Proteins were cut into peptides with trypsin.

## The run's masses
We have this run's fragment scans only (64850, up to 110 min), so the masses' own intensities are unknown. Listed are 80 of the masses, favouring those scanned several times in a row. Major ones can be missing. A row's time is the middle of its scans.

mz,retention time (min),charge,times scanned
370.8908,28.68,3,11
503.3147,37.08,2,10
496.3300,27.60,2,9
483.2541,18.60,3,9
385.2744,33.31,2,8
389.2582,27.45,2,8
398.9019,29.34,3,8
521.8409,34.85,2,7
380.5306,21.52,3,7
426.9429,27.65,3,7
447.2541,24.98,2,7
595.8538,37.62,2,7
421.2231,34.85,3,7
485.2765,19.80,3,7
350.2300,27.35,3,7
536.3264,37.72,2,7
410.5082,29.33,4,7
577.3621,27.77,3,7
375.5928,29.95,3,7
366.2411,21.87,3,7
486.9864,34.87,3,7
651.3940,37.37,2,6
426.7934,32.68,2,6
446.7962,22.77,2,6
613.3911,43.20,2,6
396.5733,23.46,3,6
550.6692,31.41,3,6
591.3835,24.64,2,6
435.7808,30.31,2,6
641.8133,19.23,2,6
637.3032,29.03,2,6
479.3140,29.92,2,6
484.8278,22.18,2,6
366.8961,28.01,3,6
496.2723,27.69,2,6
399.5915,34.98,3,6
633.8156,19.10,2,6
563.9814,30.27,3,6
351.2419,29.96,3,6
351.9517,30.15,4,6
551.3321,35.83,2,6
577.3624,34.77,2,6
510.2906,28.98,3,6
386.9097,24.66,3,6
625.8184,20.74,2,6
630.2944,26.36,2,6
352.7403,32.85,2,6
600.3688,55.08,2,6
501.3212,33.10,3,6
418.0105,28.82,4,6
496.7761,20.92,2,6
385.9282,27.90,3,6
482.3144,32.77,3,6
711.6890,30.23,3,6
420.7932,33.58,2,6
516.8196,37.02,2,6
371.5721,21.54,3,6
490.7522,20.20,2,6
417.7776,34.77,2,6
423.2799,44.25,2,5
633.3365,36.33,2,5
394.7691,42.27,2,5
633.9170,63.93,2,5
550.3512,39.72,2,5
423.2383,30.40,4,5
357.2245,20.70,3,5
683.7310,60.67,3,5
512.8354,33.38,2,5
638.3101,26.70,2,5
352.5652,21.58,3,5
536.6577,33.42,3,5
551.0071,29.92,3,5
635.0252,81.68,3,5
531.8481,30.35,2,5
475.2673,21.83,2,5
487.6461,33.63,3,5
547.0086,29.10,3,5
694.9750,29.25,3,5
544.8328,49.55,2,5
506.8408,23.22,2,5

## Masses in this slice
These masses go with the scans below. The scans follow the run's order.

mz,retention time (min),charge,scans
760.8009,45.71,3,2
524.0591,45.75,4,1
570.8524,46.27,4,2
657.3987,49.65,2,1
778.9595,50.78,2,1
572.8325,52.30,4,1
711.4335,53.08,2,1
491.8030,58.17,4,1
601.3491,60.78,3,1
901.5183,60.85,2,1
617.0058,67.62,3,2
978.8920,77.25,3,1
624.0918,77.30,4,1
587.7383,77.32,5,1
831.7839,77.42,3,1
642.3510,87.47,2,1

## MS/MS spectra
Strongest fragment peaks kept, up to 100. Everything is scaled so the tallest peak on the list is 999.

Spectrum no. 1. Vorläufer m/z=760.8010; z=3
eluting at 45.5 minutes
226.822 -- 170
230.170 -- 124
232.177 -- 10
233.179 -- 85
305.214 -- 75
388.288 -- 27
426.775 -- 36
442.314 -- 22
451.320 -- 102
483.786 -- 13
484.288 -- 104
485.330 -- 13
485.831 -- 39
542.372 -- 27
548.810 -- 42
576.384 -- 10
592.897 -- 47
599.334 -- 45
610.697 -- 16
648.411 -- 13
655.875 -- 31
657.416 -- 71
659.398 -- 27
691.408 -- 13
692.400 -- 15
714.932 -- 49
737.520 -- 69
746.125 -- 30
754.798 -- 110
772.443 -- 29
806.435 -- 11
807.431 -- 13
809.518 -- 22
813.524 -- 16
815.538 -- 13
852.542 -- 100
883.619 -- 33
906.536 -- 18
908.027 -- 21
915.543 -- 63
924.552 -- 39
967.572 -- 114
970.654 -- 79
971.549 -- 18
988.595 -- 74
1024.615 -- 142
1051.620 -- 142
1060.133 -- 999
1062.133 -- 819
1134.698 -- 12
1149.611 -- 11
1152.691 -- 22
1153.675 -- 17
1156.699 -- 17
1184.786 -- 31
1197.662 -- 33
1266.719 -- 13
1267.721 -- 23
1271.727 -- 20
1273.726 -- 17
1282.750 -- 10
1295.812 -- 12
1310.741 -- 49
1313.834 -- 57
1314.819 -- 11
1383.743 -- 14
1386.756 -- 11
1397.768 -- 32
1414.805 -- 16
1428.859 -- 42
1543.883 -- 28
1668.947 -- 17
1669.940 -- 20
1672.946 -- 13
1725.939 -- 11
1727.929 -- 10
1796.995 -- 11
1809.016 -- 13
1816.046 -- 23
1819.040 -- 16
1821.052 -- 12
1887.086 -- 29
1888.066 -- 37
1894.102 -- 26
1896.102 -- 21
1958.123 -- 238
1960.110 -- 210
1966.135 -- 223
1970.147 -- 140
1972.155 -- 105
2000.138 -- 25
What each peak is: 451.320 (y(1)); 883.619 (y(2)); 442.314 (y(2)++); 970.654 (y(3)); 485.831 (y(3)++); 542.372 (y(4)++); 1184.786 (y(5)); 592.897 (y(5)++); 1313.834 (y(6)); 657.416 (y(6)++); 1428.859 (y(7)); 714.932 (y(7)++); 1543.883 (y(8)); 772.443 (y(8)++); 737.520 (b(1)); 852.542 (b(2)); 426.775 (b(2)++); 967.572 (b(3)); 484.288 (b(3)++); 548.810 (b(4)++); 1197.662 (b(5)); 599.334 (b(5)++); 1310.741 (b(6)); 655.875 (b(6)++); 1397.768 (b(7)); 915.543 (b(8)++); 1295.812 (y(6)-H2O); 648.411 (y(6)-H2O++); 906.536 (b(8)-H2O++); 1282.750 (a(6)); 754.798 (parent-H2O+++); 305.214 (whole tag)
Leading candidate: [TMTpro]-K[TMTpro]DDETLSK[TMTpro]K[TMTpro]
How sure: 0.99

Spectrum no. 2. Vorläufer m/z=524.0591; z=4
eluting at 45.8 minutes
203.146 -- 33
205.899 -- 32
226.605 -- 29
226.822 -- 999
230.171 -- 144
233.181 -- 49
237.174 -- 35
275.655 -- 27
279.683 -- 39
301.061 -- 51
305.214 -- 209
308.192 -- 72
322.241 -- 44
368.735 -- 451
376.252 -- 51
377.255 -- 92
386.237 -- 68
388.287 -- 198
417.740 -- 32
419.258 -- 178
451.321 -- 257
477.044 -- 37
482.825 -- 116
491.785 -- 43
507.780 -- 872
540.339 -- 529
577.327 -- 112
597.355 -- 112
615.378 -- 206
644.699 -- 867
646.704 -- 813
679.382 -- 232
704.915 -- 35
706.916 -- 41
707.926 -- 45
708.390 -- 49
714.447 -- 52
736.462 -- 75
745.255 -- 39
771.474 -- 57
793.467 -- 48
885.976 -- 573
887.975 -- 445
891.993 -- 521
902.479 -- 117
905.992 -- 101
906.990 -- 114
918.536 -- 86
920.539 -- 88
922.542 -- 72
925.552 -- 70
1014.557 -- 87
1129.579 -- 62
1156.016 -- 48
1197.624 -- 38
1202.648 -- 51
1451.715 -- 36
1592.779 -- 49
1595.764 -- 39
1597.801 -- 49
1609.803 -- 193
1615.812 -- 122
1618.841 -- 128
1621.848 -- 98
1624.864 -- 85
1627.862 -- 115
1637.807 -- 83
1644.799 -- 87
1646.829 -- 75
What each peak is: 736.462 (y(3)); 368.735 (y(3)++); 1014.557 (y(5)); 507.780 (y(5)++); 1129.579 (y(6)); 419.258 (b(1)); 482.825 (b(3)++); 540.339 (b(4)++); 679.382 (b(6)++); 597.355 (b(7)+++); 417.740 (y(4)-NH3++); 305.214 (whole tag)
Leading candidate: [TMTpro]-NLK[TMTpro]DYDK[TMTpro]ER
How sure: 0.99

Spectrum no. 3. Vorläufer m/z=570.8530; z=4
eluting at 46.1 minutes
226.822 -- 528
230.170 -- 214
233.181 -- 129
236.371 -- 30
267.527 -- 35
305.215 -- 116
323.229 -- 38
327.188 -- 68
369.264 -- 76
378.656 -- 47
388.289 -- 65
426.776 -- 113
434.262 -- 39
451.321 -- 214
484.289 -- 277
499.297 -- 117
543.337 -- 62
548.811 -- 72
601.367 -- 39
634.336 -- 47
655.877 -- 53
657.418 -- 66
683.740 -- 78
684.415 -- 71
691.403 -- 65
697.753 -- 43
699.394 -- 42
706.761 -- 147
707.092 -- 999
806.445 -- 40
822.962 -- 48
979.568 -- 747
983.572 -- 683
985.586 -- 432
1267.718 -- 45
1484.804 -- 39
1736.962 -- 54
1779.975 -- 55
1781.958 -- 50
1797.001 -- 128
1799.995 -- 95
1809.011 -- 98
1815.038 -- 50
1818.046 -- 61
Same neutral mass as scan 1, in a different charge state. The peaks in common include that scan's b(2)++, b(3)++, b(4)++, b(6)++, y(1) and y(6)++.
What each peak is: 451.321 (y(1)); 657.418 (y(6)++); 369.264 (b(1)++); 426.776 (b(2)++); 484.289 (b(3)++); 548.811 (b(4)++); 655.877 (b(6)++); 699.394 (b(7)++); 305.215 (whole tag)
Leading candidate: [TMTpro]-K[TMTpro]DDETLSK[TMTpro]K[TMTpro]
How sure: 0.90

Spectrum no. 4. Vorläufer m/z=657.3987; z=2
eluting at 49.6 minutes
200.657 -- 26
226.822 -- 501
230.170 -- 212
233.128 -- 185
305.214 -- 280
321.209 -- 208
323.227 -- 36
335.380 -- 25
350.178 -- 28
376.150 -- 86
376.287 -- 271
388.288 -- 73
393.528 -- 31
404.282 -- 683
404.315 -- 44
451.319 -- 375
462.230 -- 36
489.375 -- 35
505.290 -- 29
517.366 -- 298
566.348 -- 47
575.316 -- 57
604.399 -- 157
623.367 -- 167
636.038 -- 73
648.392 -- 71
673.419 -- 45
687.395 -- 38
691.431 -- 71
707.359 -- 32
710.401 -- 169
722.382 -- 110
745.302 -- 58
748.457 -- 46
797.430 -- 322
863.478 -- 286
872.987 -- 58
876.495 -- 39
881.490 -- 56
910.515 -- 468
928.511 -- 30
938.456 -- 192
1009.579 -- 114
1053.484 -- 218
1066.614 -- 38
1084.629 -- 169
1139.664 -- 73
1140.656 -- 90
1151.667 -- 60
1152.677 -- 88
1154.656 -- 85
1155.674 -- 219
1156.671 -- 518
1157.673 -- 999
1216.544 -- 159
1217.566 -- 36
What each peak is: 451.319 (y(1)); 566.348 (y(2)); 623.367 (y(3)); 710.401 (y(4)); 797.430 (y(5)); 910.515 (y(6)); 404.282 (b(1)); 517.366 (b(2)); 604.399 (b(3)); 691.431 (b(4)); 748.457 (b(5)); 863.478 (b(6)); 673.419 (b(4)-H2O); 376.287 (a(1)); 489.375 (a(2)); 648.392 (parent-H2O++); 305.214 (whole tag)
Leading candidate: [TMTpro]-VLSSGDK[TMTpro]
How sure: 0.99

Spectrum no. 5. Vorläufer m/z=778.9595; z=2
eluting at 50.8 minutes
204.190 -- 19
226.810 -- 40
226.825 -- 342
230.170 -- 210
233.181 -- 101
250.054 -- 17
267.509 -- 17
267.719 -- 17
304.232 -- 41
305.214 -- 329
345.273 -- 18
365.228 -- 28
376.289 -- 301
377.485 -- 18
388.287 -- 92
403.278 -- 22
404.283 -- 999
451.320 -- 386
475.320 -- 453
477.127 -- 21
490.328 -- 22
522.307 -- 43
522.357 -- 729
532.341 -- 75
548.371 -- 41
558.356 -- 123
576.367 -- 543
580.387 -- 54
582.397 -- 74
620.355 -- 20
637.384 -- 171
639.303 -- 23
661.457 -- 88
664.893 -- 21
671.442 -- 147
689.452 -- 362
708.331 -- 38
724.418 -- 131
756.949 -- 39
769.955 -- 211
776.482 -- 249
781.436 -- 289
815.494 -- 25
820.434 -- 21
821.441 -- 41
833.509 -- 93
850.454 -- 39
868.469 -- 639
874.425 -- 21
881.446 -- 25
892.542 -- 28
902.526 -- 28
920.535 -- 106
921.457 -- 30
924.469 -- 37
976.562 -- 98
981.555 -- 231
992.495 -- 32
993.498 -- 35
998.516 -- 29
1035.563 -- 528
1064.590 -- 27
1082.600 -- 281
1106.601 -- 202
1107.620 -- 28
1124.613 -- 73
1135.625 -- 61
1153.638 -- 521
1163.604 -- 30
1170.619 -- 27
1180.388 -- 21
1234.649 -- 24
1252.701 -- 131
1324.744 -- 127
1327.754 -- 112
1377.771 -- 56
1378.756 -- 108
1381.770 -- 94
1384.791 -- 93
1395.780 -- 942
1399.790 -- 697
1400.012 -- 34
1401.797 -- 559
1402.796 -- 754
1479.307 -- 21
What each peak is: 451.320 (y(1)); 522.357 (y(2)); 637.384 (y(3)); 724.418 (y(4)); 781.436 (y(5)); 868.469 (y(6)); 981.555 (y(7)); 1082.600 (y(8)); 1153.638 (y(9)); 404.283 (b(1)); 475.320 (b(2)); 576.367 (b(3)); 689.452 (b(4)); 776.482 (b(5)); 833.509 (b(6)); 920.535 (b(7)); 1035.563 (b(8)); 1106.601 (b(9)); 620.355 (y(3)-NH3); 850.454 (y(6)-H2O); 1064.590 (y(8)-H2O); 1135.625 (y(9)-H2O); 558.356 (b(3)-H2O); 671.442 (b(4)-H2O); 815.494 (b(6)-H2O); 902.526 (b(7)-H2O); 376.289 (a(1)); 548.371 (a(3)); 661.457 (a(4)); 892.542 (a(7)); 769.955 (parent-H2O++); 305.214 (whole tag)
Leading candidate: [TMTpro]-VATISGSDAK[TMTpro]
How sure: 0.99

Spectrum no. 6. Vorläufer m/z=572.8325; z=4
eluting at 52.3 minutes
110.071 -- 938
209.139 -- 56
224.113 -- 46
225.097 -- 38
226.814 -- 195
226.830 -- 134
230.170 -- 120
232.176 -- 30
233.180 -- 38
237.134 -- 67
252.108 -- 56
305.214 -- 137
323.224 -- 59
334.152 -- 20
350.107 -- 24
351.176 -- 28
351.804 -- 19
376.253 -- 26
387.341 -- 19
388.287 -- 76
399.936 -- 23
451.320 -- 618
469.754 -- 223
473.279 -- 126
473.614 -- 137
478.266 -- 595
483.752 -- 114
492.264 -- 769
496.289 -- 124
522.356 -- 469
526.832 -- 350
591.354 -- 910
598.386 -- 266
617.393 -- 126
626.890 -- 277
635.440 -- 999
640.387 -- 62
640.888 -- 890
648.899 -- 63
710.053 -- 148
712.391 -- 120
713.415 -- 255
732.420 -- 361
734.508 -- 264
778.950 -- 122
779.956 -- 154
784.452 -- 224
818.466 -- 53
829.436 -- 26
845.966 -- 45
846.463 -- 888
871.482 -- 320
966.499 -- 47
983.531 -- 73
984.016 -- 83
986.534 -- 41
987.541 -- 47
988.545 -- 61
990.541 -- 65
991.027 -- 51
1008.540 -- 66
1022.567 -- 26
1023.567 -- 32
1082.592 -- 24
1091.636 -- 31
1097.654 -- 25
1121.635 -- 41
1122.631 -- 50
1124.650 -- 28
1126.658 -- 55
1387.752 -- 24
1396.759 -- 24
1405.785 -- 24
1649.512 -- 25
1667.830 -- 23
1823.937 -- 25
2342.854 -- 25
What each peak is: 451.320 (y(1)); 598.386 (y(2)); 713.415 (y(3)); 784.452 (y(4)); 871.482 (y(5)); 1008.540 (y(6)); 526.832 (b(4)++); 591.354 (b(5)++); 640.888 (b(6)++); 473.279 (b(7)+++); 845.966 (b(10)++); 110.071 (Imm-H); 305.214 (whole tag); 473.614 (b(7)+++ isotope)
Leading candidate: [TMTpro]-IK[TMTpro]SDEVHSADFK[TMTpro]
How sure: 0.99

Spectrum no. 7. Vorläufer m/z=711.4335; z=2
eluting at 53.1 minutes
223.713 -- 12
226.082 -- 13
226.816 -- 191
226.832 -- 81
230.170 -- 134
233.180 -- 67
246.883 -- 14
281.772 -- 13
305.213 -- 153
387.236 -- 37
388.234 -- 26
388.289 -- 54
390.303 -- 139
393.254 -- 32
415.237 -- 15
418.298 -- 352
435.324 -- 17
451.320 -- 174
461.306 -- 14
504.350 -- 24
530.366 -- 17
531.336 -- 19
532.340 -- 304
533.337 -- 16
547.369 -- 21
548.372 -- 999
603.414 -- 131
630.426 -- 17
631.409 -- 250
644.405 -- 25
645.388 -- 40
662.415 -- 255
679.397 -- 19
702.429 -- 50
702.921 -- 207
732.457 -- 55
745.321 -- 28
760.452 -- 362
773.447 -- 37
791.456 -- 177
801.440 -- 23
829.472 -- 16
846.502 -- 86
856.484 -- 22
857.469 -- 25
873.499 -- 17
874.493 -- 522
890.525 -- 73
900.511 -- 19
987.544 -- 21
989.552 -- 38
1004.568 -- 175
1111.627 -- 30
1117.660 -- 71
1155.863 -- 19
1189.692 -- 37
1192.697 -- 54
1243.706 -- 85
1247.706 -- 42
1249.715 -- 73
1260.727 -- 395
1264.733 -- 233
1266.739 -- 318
What each peak is: 451.320 (y(1)); 548.372 (y(2)); 662.415 (y(3)); 791.456 (y(4)); 890.525 (y(5)); 1004.568 (y(6)); 418.298 (b(1)); 532.340 (b(2)); 631.409 (b(3)); 760.452 (b(4)); 874.493 (b(5)); 644.405 (y(3)-H2O); 645.388 (y(3)-NH3); 773.447 (y(4)-H2O); 873.499 (y(5)-NH3); 987.544 (y(6)-NH3); 856.484 (b(5)-H2O); 857.469 (b(5)-NH3); 390.303 (a(1)); 504.350 (a(2)); 603.414 (a(3)); 732.457 (a(4)); 846.502 (a(5)); 702.429 (parent-H2O++); 702.921 (parent-NH3++); 305.213 (whole tag)
Leading candidate: [TMTpro]-LNVENPK[TMTpro]
How sure: 0.99

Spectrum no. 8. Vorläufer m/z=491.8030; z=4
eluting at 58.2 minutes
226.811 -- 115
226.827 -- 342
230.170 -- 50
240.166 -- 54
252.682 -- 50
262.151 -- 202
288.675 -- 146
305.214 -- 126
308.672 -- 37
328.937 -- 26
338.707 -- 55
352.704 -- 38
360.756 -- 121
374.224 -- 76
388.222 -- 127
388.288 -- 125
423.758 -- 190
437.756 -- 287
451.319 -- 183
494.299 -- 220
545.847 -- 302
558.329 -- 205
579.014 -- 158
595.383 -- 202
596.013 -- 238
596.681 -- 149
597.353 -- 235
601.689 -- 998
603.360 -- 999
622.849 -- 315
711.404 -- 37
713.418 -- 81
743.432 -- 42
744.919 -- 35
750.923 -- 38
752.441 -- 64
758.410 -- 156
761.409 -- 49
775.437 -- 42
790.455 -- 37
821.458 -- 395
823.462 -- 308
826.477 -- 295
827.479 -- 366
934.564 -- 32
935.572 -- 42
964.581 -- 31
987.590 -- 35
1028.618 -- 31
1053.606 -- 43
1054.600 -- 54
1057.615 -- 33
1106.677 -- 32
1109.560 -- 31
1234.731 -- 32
What each peak is: 360.756 (y(3)++); 545.847 (y(6)++); 595.383 (y(7)++); 752.441 (y(11)++); 288.675 (b(2)++); 352.704 (b(4)++); 775.437 (b(5)); 388.222 (b(5)++); 437.756 (b(6)++); 987.590 (b(7)); 494.299 (b(7)++); 558.329 (b(8)++); 622.849 (b(9)++); 743.432 (y(11)-H2O++); 308.672 (b(3)-NH3++); 758.410 (b(5)-NH3); 305.214 (whole tag)
Leading candidate: [TMTpro]-RDGAAVLQELK[TMTpro]R
How sure: 0.99

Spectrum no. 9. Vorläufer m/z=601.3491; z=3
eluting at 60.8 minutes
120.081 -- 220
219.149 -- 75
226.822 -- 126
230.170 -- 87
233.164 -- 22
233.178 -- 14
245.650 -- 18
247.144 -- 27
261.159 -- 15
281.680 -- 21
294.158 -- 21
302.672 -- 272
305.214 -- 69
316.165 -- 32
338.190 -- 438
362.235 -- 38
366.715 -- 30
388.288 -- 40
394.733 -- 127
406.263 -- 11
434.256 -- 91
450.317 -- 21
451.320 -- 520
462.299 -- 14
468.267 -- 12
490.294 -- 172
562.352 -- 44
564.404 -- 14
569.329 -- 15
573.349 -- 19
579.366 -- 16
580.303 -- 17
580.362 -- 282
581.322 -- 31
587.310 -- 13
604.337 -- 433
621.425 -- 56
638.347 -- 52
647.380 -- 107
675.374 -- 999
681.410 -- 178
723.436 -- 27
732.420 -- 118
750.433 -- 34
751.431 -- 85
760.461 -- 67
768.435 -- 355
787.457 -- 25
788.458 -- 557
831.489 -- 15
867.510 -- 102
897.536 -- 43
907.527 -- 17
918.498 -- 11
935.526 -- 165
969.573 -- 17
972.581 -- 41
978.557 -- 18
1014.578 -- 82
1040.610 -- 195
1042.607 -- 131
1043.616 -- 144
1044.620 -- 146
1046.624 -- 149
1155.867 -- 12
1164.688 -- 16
What each peak is: 451.320 (y(1)); 580.362 (y(2)); 681.410 (y(3)); 768.435 (y(4)); 867.510 (y(5)); 434.256 (y(5)++); 1014.578 (y(6)); 362.235 (b(1)); 490.294 (b(2)); 604.337 (b(3)); 675.374 (b(4)); 788.458 (b(5)); 935.526 (b(6)); 562.352 (y(2)-H2O); 281.680 (y(2)-H2O++); 750.433 (y(4)-H2O); 587.310 (b(3)-NH3); 918.498 (b(6)-NH3); 462.299 (a(2)); 647.380 (a(4)); 760.461 (a(5)); 907.527 (a(6)); 219.149 (int(FV-CO)); 233.164 (int(IF-CO)); 247.144 (int(FV)); 261.159 (int(IF)); 120.081 (Imm-F); 305.214 (whole tag)
Leading candidate: [TMTpro]-GQNAIFVSTEK[TMTpro]
How sure: 0.99

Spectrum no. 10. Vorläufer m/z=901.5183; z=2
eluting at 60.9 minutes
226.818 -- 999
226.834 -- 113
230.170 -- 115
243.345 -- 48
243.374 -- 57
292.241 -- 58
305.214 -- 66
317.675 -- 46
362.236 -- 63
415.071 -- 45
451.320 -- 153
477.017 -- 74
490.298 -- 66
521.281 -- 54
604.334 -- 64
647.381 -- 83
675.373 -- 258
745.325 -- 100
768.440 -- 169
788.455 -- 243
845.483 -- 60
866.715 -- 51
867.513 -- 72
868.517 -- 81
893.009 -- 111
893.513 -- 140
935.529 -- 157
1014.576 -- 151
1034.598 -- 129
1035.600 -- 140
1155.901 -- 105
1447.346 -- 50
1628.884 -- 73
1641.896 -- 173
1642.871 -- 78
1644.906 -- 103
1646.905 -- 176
The same neutral mass as scan 9, in a different charge state and at about the same time. Recurring here: scan 9's b(3), b(4), b(5), b(6), y(1), y(4), y(5) and y(6).
What each peak is: 451.320 (y(1)); 768.440 (y(4)); 867.513 (y(5)); 1014.576 (y(6)); 362.236 (b(1)); 490.298 (b(2)); 604.334 (b(3)); 675.373 (b(4)); 788.455 (b(5)); 935.529 (b(6)); 1034.598 (b(7)); 647.381 (a(4)); 893.009 (parent-NH3++); 305.214 (whole tag); 893.513 (parent-NH3++ isotope); 1035.600 (b(7) isotope)
Leading candidate: [TMTpro]-GQNAIFVSTEK[TMTpro]
How sure: 0.99

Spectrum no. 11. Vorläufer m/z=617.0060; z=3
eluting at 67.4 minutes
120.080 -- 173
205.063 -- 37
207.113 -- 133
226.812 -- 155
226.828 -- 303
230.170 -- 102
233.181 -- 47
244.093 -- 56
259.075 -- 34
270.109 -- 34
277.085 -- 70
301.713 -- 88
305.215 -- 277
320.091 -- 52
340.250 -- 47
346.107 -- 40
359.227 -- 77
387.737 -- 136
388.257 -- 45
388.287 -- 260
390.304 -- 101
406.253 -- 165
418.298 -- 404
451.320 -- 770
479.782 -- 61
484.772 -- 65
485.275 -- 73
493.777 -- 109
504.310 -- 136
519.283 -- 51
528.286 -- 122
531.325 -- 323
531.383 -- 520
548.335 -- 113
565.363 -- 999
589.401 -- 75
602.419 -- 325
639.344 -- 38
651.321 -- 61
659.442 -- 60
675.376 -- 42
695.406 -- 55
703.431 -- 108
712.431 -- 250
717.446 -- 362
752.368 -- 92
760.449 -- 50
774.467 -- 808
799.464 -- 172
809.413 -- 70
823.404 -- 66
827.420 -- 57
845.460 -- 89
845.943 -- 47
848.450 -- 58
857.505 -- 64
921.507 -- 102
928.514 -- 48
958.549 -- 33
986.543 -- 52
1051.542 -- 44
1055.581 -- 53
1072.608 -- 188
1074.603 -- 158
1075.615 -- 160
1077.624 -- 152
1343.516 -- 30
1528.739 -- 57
What each peak is: 451.320 (y(1)); 565.363 (y(2)); 712.431 (y(3)); 799.464 (y(4)); 928.514 (y(5)); 418.298 (b(1)); 531.383 (b(2)); 602.419 (b(3)); 717.446 (b(4)); 774.467 (b(5)); 921.507 (b(6)); 548.335 (y(2)-NH3); 695.406 (y(3)-NH3); 857.505 (b(6)-CH4SO); 986.543 (b(7)-CH4SO); 390.304 (a(1)); 205.063 (int(GM[Oxidation])); 244.093 (int(ADG)); 259.075 (int(M[Oxidation]E-H2O)); 277.085 (int(M[Oxidation]E)); 320.091 (int(DGM[Oxidation])); 120.080 (Imm-F); 305.215 (whole tag)
Leading candidate: [TMTpro]-LLADGM[Oxidation]ESFNK[TMTpro]
How sure: 0.99

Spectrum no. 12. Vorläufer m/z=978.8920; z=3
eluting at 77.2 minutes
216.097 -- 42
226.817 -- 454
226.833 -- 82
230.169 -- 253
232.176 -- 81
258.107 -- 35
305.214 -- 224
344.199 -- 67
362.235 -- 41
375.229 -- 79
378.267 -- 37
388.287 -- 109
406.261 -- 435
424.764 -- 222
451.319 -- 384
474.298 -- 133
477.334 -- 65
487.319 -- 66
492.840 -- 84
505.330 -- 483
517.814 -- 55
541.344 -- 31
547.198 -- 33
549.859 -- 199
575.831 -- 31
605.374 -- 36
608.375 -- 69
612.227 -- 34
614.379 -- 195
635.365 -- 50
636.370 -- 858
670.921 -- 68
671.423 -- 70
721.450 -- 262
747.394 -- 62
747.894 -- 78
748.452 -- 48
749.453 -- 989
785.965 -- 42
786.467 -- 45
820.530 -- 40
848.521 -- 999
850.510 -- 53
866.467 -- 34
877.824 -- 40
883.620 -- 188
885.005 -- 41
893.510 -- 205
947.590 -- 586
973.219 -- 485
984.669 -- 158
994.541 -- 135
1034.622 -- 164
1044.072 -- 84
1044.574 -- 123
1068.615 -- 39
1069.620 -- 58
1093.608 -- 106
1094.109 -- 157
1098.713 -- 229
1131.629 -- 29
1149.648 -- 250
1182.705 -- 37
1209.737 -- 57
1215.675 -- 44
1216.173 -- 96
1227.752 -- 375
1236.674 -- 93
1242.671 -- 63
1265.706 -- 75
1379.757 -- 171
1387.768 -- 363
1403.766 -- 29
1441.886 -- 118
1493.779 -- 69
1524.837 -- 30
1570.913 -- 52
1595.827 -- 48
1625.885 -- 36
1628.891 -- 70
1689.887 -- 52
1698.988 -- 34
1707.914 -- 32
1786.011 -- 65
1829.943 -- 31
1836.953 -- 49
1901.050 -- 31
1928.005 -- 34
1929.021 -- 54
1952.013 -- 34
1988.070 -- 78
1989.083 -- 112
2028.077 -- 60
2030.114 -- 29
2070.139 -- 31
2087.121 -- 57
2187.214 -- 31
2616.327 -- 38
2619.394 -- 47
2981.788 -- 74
What each peak is: 451.319 (y(1)); 883.620 (y(2)); 984.669 (y(3)); 492.840 (y(3)++); 1098.713 (y(4)); 549.859 (y(4)++); 1227.752 (y(5)); 614.379 (y(5)++); 670.921 (y(6)++); 1441.886 (y(7)); 721.450 (y(7)++); 1570.913 (y(8)); 785.965 (y(8)++); 1698.988 (y(9)); 1786.011 (y(10)); 893.510 (y(10)++); 1901.050 (y(11)); 1988.070 (y(12)); 994.541 (y(12)++); 1044.072 (y(13)++); 1093.608 (y(14)++); 1215.675 (y(16)++); 406.261 (b(1)); 505.330 (b(2)); 636.370 (b(3)); 749.453 (b(4)); 848.521 (b(5)); 947.590 (b(6)); 1034.622 (b(7)); 1149.648 (b(8)); 1236.674 (b(9)); 1493.779 (b(11)); 1707.914 (b(13)); 1836.953 (b(14)); 1242.671 (b(17)++); 541.344 (y(4)-NH3++); 1209.737 (y(5)-H2O); 605.374 (y(5)-H2O++); 885.005 (y(10)-NH3++); 487.319 (b(2)-H2O); 1131.629 (b(8)-H2O); 1689.887 (b(13)-H2O); 378.267 (a(1)); 477.334 (a(2)); 608.375 (a(3)); 820.530 (a(5)); 973.219 (parent-NH3+++); 216.097 (int(SQ)); 258.107 (int(QE)); 344.199 (int(VMI)); 305.214 (whole tag); 671.423 (y(6)++ isotope); 786.467 (y(8)++ isotope); 1044.574 (y(13)++ isotope); 1094.109 (y(14)++ isotope); 1216.173 (y(16)++ isotope); 1989.083 (y(12) isotope)
Leading candidate: [TMTpro]-TVMIVVSDSQETIENTK[TMTpro]K[TMTpro]
How sure: 0.99

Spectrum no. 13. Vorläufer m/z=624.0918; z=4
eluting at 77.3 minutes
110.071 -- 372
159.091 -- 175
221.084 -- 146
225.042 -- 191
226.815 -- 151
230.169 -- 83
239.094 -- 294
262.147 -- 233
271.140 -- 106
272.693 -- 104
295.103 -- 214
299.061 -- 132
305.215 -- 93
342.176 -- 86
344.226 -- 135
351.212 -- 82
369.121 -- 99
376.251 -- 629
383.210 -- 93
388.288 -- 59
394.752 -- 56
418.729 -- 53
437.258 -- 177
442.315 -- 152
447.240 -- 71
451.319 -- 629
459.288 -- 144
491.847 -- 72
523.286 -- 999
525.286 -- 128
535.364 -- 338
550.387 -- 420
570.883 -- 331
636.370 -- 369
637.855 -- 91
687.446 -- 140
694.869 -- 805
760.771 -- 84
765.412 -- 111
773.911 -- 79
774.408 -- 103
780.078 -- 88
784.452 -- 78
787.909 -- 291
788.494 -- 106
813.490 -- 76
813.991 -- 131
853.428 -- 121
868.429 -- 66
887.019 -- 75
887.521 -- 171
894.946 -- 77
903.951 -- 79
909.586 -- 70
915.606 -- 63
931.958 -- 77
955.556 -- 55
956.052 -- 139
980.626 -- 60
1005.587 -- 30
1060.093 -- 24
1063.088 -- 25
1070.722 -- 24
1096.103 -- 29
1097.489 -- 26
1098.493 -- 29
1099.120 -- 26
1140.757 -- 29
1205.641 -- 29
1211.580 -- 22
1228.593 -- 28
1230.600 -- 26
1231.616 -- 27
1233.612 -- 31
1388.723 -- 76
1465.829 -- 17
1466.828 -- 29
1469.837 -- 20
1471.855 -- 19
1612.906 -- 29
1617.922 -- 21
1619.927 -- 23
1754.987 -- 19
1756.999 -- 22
What each peak is: 451.319 (y(1)); 550.387 (y(2)); 687.446 (y(3)); 344.226 (y(3)++); 788.494 (y(4)); 394.752 (y(4)++); 868.429 (y(12)++); 437.258 (b(5)++); 1388.723 (b(10)); 694.869 (b(10)++); 787.909 (b(11)++); 853.428 (b(12)++); 903.951 (b(13)++); 894.946 (b(13)-H2O++); 110.071 (Imm-H); 159.091 (Imm-W); 305.215 (whole tag)
Leading candidate: [TMTpro]-SRPLDAITDDWMTHVK[TMTpro]
How sure: 0.99

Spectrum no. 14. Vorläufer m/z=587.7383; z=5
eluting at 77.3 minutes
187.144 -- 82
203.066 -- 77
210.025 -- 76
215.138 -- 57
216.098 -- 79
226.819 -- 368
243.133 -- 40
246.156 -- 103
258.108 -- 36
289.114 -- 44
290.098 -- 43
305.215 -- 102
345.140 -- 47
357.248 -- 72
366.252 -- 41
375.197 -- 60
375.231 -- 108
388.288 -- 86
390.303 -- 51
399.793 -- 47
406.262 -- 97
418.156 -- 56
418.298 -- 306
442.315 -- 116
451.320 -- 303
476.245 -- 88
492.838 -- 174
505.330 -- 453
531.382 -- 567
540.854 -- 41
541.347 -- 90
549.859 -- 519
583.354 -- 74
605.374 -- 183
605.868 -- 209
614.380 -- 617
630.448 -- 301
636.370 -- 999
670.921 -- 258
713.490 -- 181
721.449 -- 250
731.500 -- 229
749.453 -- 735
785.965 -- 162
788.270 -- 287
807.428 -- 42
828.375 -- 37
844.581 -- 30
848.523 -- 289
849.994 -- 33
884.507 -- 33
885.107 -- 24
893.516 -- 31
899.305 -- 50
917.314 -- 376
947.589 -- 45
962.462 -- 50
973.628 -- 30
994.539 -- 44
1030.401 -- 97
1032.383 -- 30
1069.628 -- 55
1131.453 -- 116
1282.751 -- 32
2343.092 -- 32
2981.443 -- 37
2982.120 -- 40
The same neutral mass as scan 12, at another charge and at about the same time. Recurring here: scan 12's y(3)++, y(4)++, y(5)++, y(6)++, y(7)++, y(8)++, y(10)++ and y(12)++.
What each peak is: 451.320 (y(1)); 442.315 (y(2)++); 492.838 (y(3)++); 549.859 (y(4)++); 614.380 (y(5)++); 670.921 (y(6)++); 721.449 (y(7)++); 785.965 (y(8)++); 849.994 (y(9)++); 893.516 (y(10)++); 994.539 (y(12)++); 406.262 (b(1)); 505.330 (b(2)); 636.370 (b(3)); 749.453 (b(4)); 848.523 (b(5)); 947.589 (b(6)); 540.854 (y(4)-H2O++); 541.347 (y(4)-NH3++); 605.374 (y(5)-H2O++); 605.868 (y(5)-NH3++); 884.507 (y(10)-H2O++); 187.144 (int(TI-CO)); 203.066 (int(SD)); 215.138 (int(TI)); 216.098 (int(SQ)); 243.133 (int(IE)); 258.108 (int(QE)); 290.098 (int(SDS)); 345.140 (int(SQE)); 418.156 (int(SDSQ)); 305.215 (whole tag)
Leading candidate: [TMTpro]-TVMIVVSDSQETIENTK[TMTpro]K[TMTpro]
How sure: 0.99

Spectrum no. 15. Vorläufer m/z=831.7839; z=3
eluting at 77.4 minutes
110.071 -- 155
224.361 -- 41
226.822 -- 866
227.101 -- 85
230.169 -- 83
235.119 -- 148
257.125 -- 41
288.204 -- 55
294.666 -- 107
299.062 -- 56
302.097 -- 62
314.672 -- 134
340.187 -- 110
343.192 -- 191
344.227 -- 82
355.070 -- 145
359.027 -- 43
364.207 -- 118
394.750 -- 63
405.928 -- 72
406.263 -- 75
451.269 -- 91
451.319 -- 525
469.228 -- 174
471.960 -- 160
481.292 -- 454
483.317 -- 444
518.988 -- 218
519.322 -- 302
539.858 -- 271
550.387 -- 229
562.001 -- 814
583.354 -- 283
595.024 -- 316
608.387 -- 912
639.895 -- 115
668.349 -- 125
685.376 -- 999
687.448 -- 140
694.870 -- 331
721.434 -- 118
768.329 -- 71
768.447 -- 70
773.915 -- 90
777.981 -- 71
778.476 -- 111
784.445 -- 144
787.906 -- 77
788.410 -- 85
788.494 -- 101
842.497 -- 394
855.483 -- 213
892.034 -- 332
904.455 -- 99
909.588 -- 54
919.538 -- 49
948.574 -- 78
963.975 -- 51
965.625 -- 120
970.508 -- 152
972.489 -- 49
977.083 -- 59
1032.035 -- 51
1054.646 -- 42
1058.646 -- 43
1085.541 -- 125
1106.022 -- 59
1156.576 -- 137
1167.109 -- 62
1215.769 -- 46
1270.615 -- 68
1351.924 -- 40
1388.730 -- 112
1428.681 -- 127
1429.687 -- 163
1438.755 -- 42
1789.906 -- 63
The same neutral mass as scan 13, in a different charge state and at about the same time. The peaks in common include scan 13's b(10)++, b(11)++, y(1), y(2), y(3), y(3)++, y(4) and y(4)++.
What each peak is: 451.319 (y(1)); 550.387 (y(2)); 687.448 (y(3)); 344.227 (y(3)++); 788.494 (y(4)); 394.750 (y(4)++); 919.538 (y(5)); 1388.730 (b(10)); 694.870 (b(10)++); 787.906 (b(11)++); 972.489 (b(14)++); 451.269 (y(5)-H2O++); 963.975 (b(14)-NH3++); 110.071 (Imm-H); 788.410 (b(11)++ isotope)
Leading candidate: [TMTpro]-SRPLDAITDDWMTHVK[TMTpro]
How sure: 0.90
Another precursor seems to contribute: [TMTpro]-LK[TMTpro]DLHPELEVIGTNADDAVPHYLR (4+), giving 288.204 (y(2)); 685.376 (y(5)); 784.445 (y(6)); 855.483 (y(7)); 965.625 (b(3)); 970.508 (y(8)); 1085.541 (y(9)); 1156.576 (y(10)); 1215.769 (b(5)); 1270.615 (y(11)); 1428.681 (y(13))

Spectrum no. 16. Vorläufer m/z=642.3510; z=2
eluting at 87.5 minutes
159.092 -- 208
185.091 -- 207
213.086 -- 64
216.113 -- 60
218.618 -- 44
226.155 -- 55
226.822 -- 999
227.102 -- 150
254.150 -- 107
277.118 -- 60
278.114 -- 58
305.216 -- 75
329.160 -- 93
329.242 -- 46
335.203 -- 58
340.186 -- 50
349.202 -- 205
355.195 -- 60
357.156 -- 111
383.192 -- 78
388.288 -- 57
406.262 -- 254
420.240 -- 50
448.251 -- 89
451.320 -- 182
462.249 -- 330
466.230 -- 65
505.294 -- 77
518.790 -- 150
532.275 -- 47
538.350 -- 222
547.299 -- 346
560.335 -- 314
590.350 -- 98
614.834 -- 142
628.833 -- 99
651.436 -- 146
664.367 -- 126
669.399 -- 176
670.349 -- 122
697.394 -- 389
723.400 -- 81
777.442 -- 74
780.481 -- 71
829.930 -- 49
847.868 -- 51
What each peak is: 451.320 (y(1)); 538.350 (y(2)); 651.436 (y(3)); 780.481 (y(4)); 357.156 (b(3)); 329.160 (a(3)); 159.092 (Imm-W); 305.216 (whole tag)
Leading candidate: [Acetyl]-AGWFELSK[TMTpro]
How sure: 0.99

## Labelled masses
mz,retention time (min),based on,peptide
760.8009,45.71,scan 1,[TMTpro]-K[TMTpro]DDETLSK[TMTpro]K[TMTpro]
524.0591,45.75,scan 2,[TMTpro]-NLK[TMTpro]DYDK[TMTpro]ER
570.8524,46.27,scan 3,[TMTpro]-K[TMTpro]DDETLSK[TMTpro]K[TMTpro]
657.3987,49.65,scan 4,[TMTpro]-VLSSGDK[TMTpro]
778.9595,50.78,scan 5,[TMTpro]-VATISGSDAK[TMTpro]
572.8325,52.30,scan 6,[TMTpro]-IK[TMTpro]SDEVHSADFK[TMTpro]
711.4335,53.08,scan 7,[TMTpro]-LNVENPK[TMTpro]
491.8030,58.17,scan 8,[TMTpro]-RDGAAVLQELK[TMTpro]R
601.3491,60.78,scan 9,[TMTpro]-GQNAIFVSTEK[TMTpro]
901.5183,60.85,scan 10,[TMTpro]-GQNAIFVSTEK[TMTpro]
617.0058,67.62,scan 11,[TMTpro]-LLADGM[Oxidation]ESFNK[TMTpro]
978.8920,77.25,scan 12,[TMTpro]-TVMIVVSDSQETIENTK[TMTpro]K[TMTpro]
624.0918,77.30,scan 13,[TMTpro]-SRPLDAITDDWMTHVK[TMTpro]
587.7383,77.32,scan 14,[TMTpro]-TVMIVVSDSQETIENTK[TMTpro]K[TMTpro]
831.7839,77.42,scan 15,[TMTpro]-SRPLDAITDDWMTHVK[TMTpro]
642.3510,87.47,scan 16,[Acetyl]-AGWFELSK[TMTpro]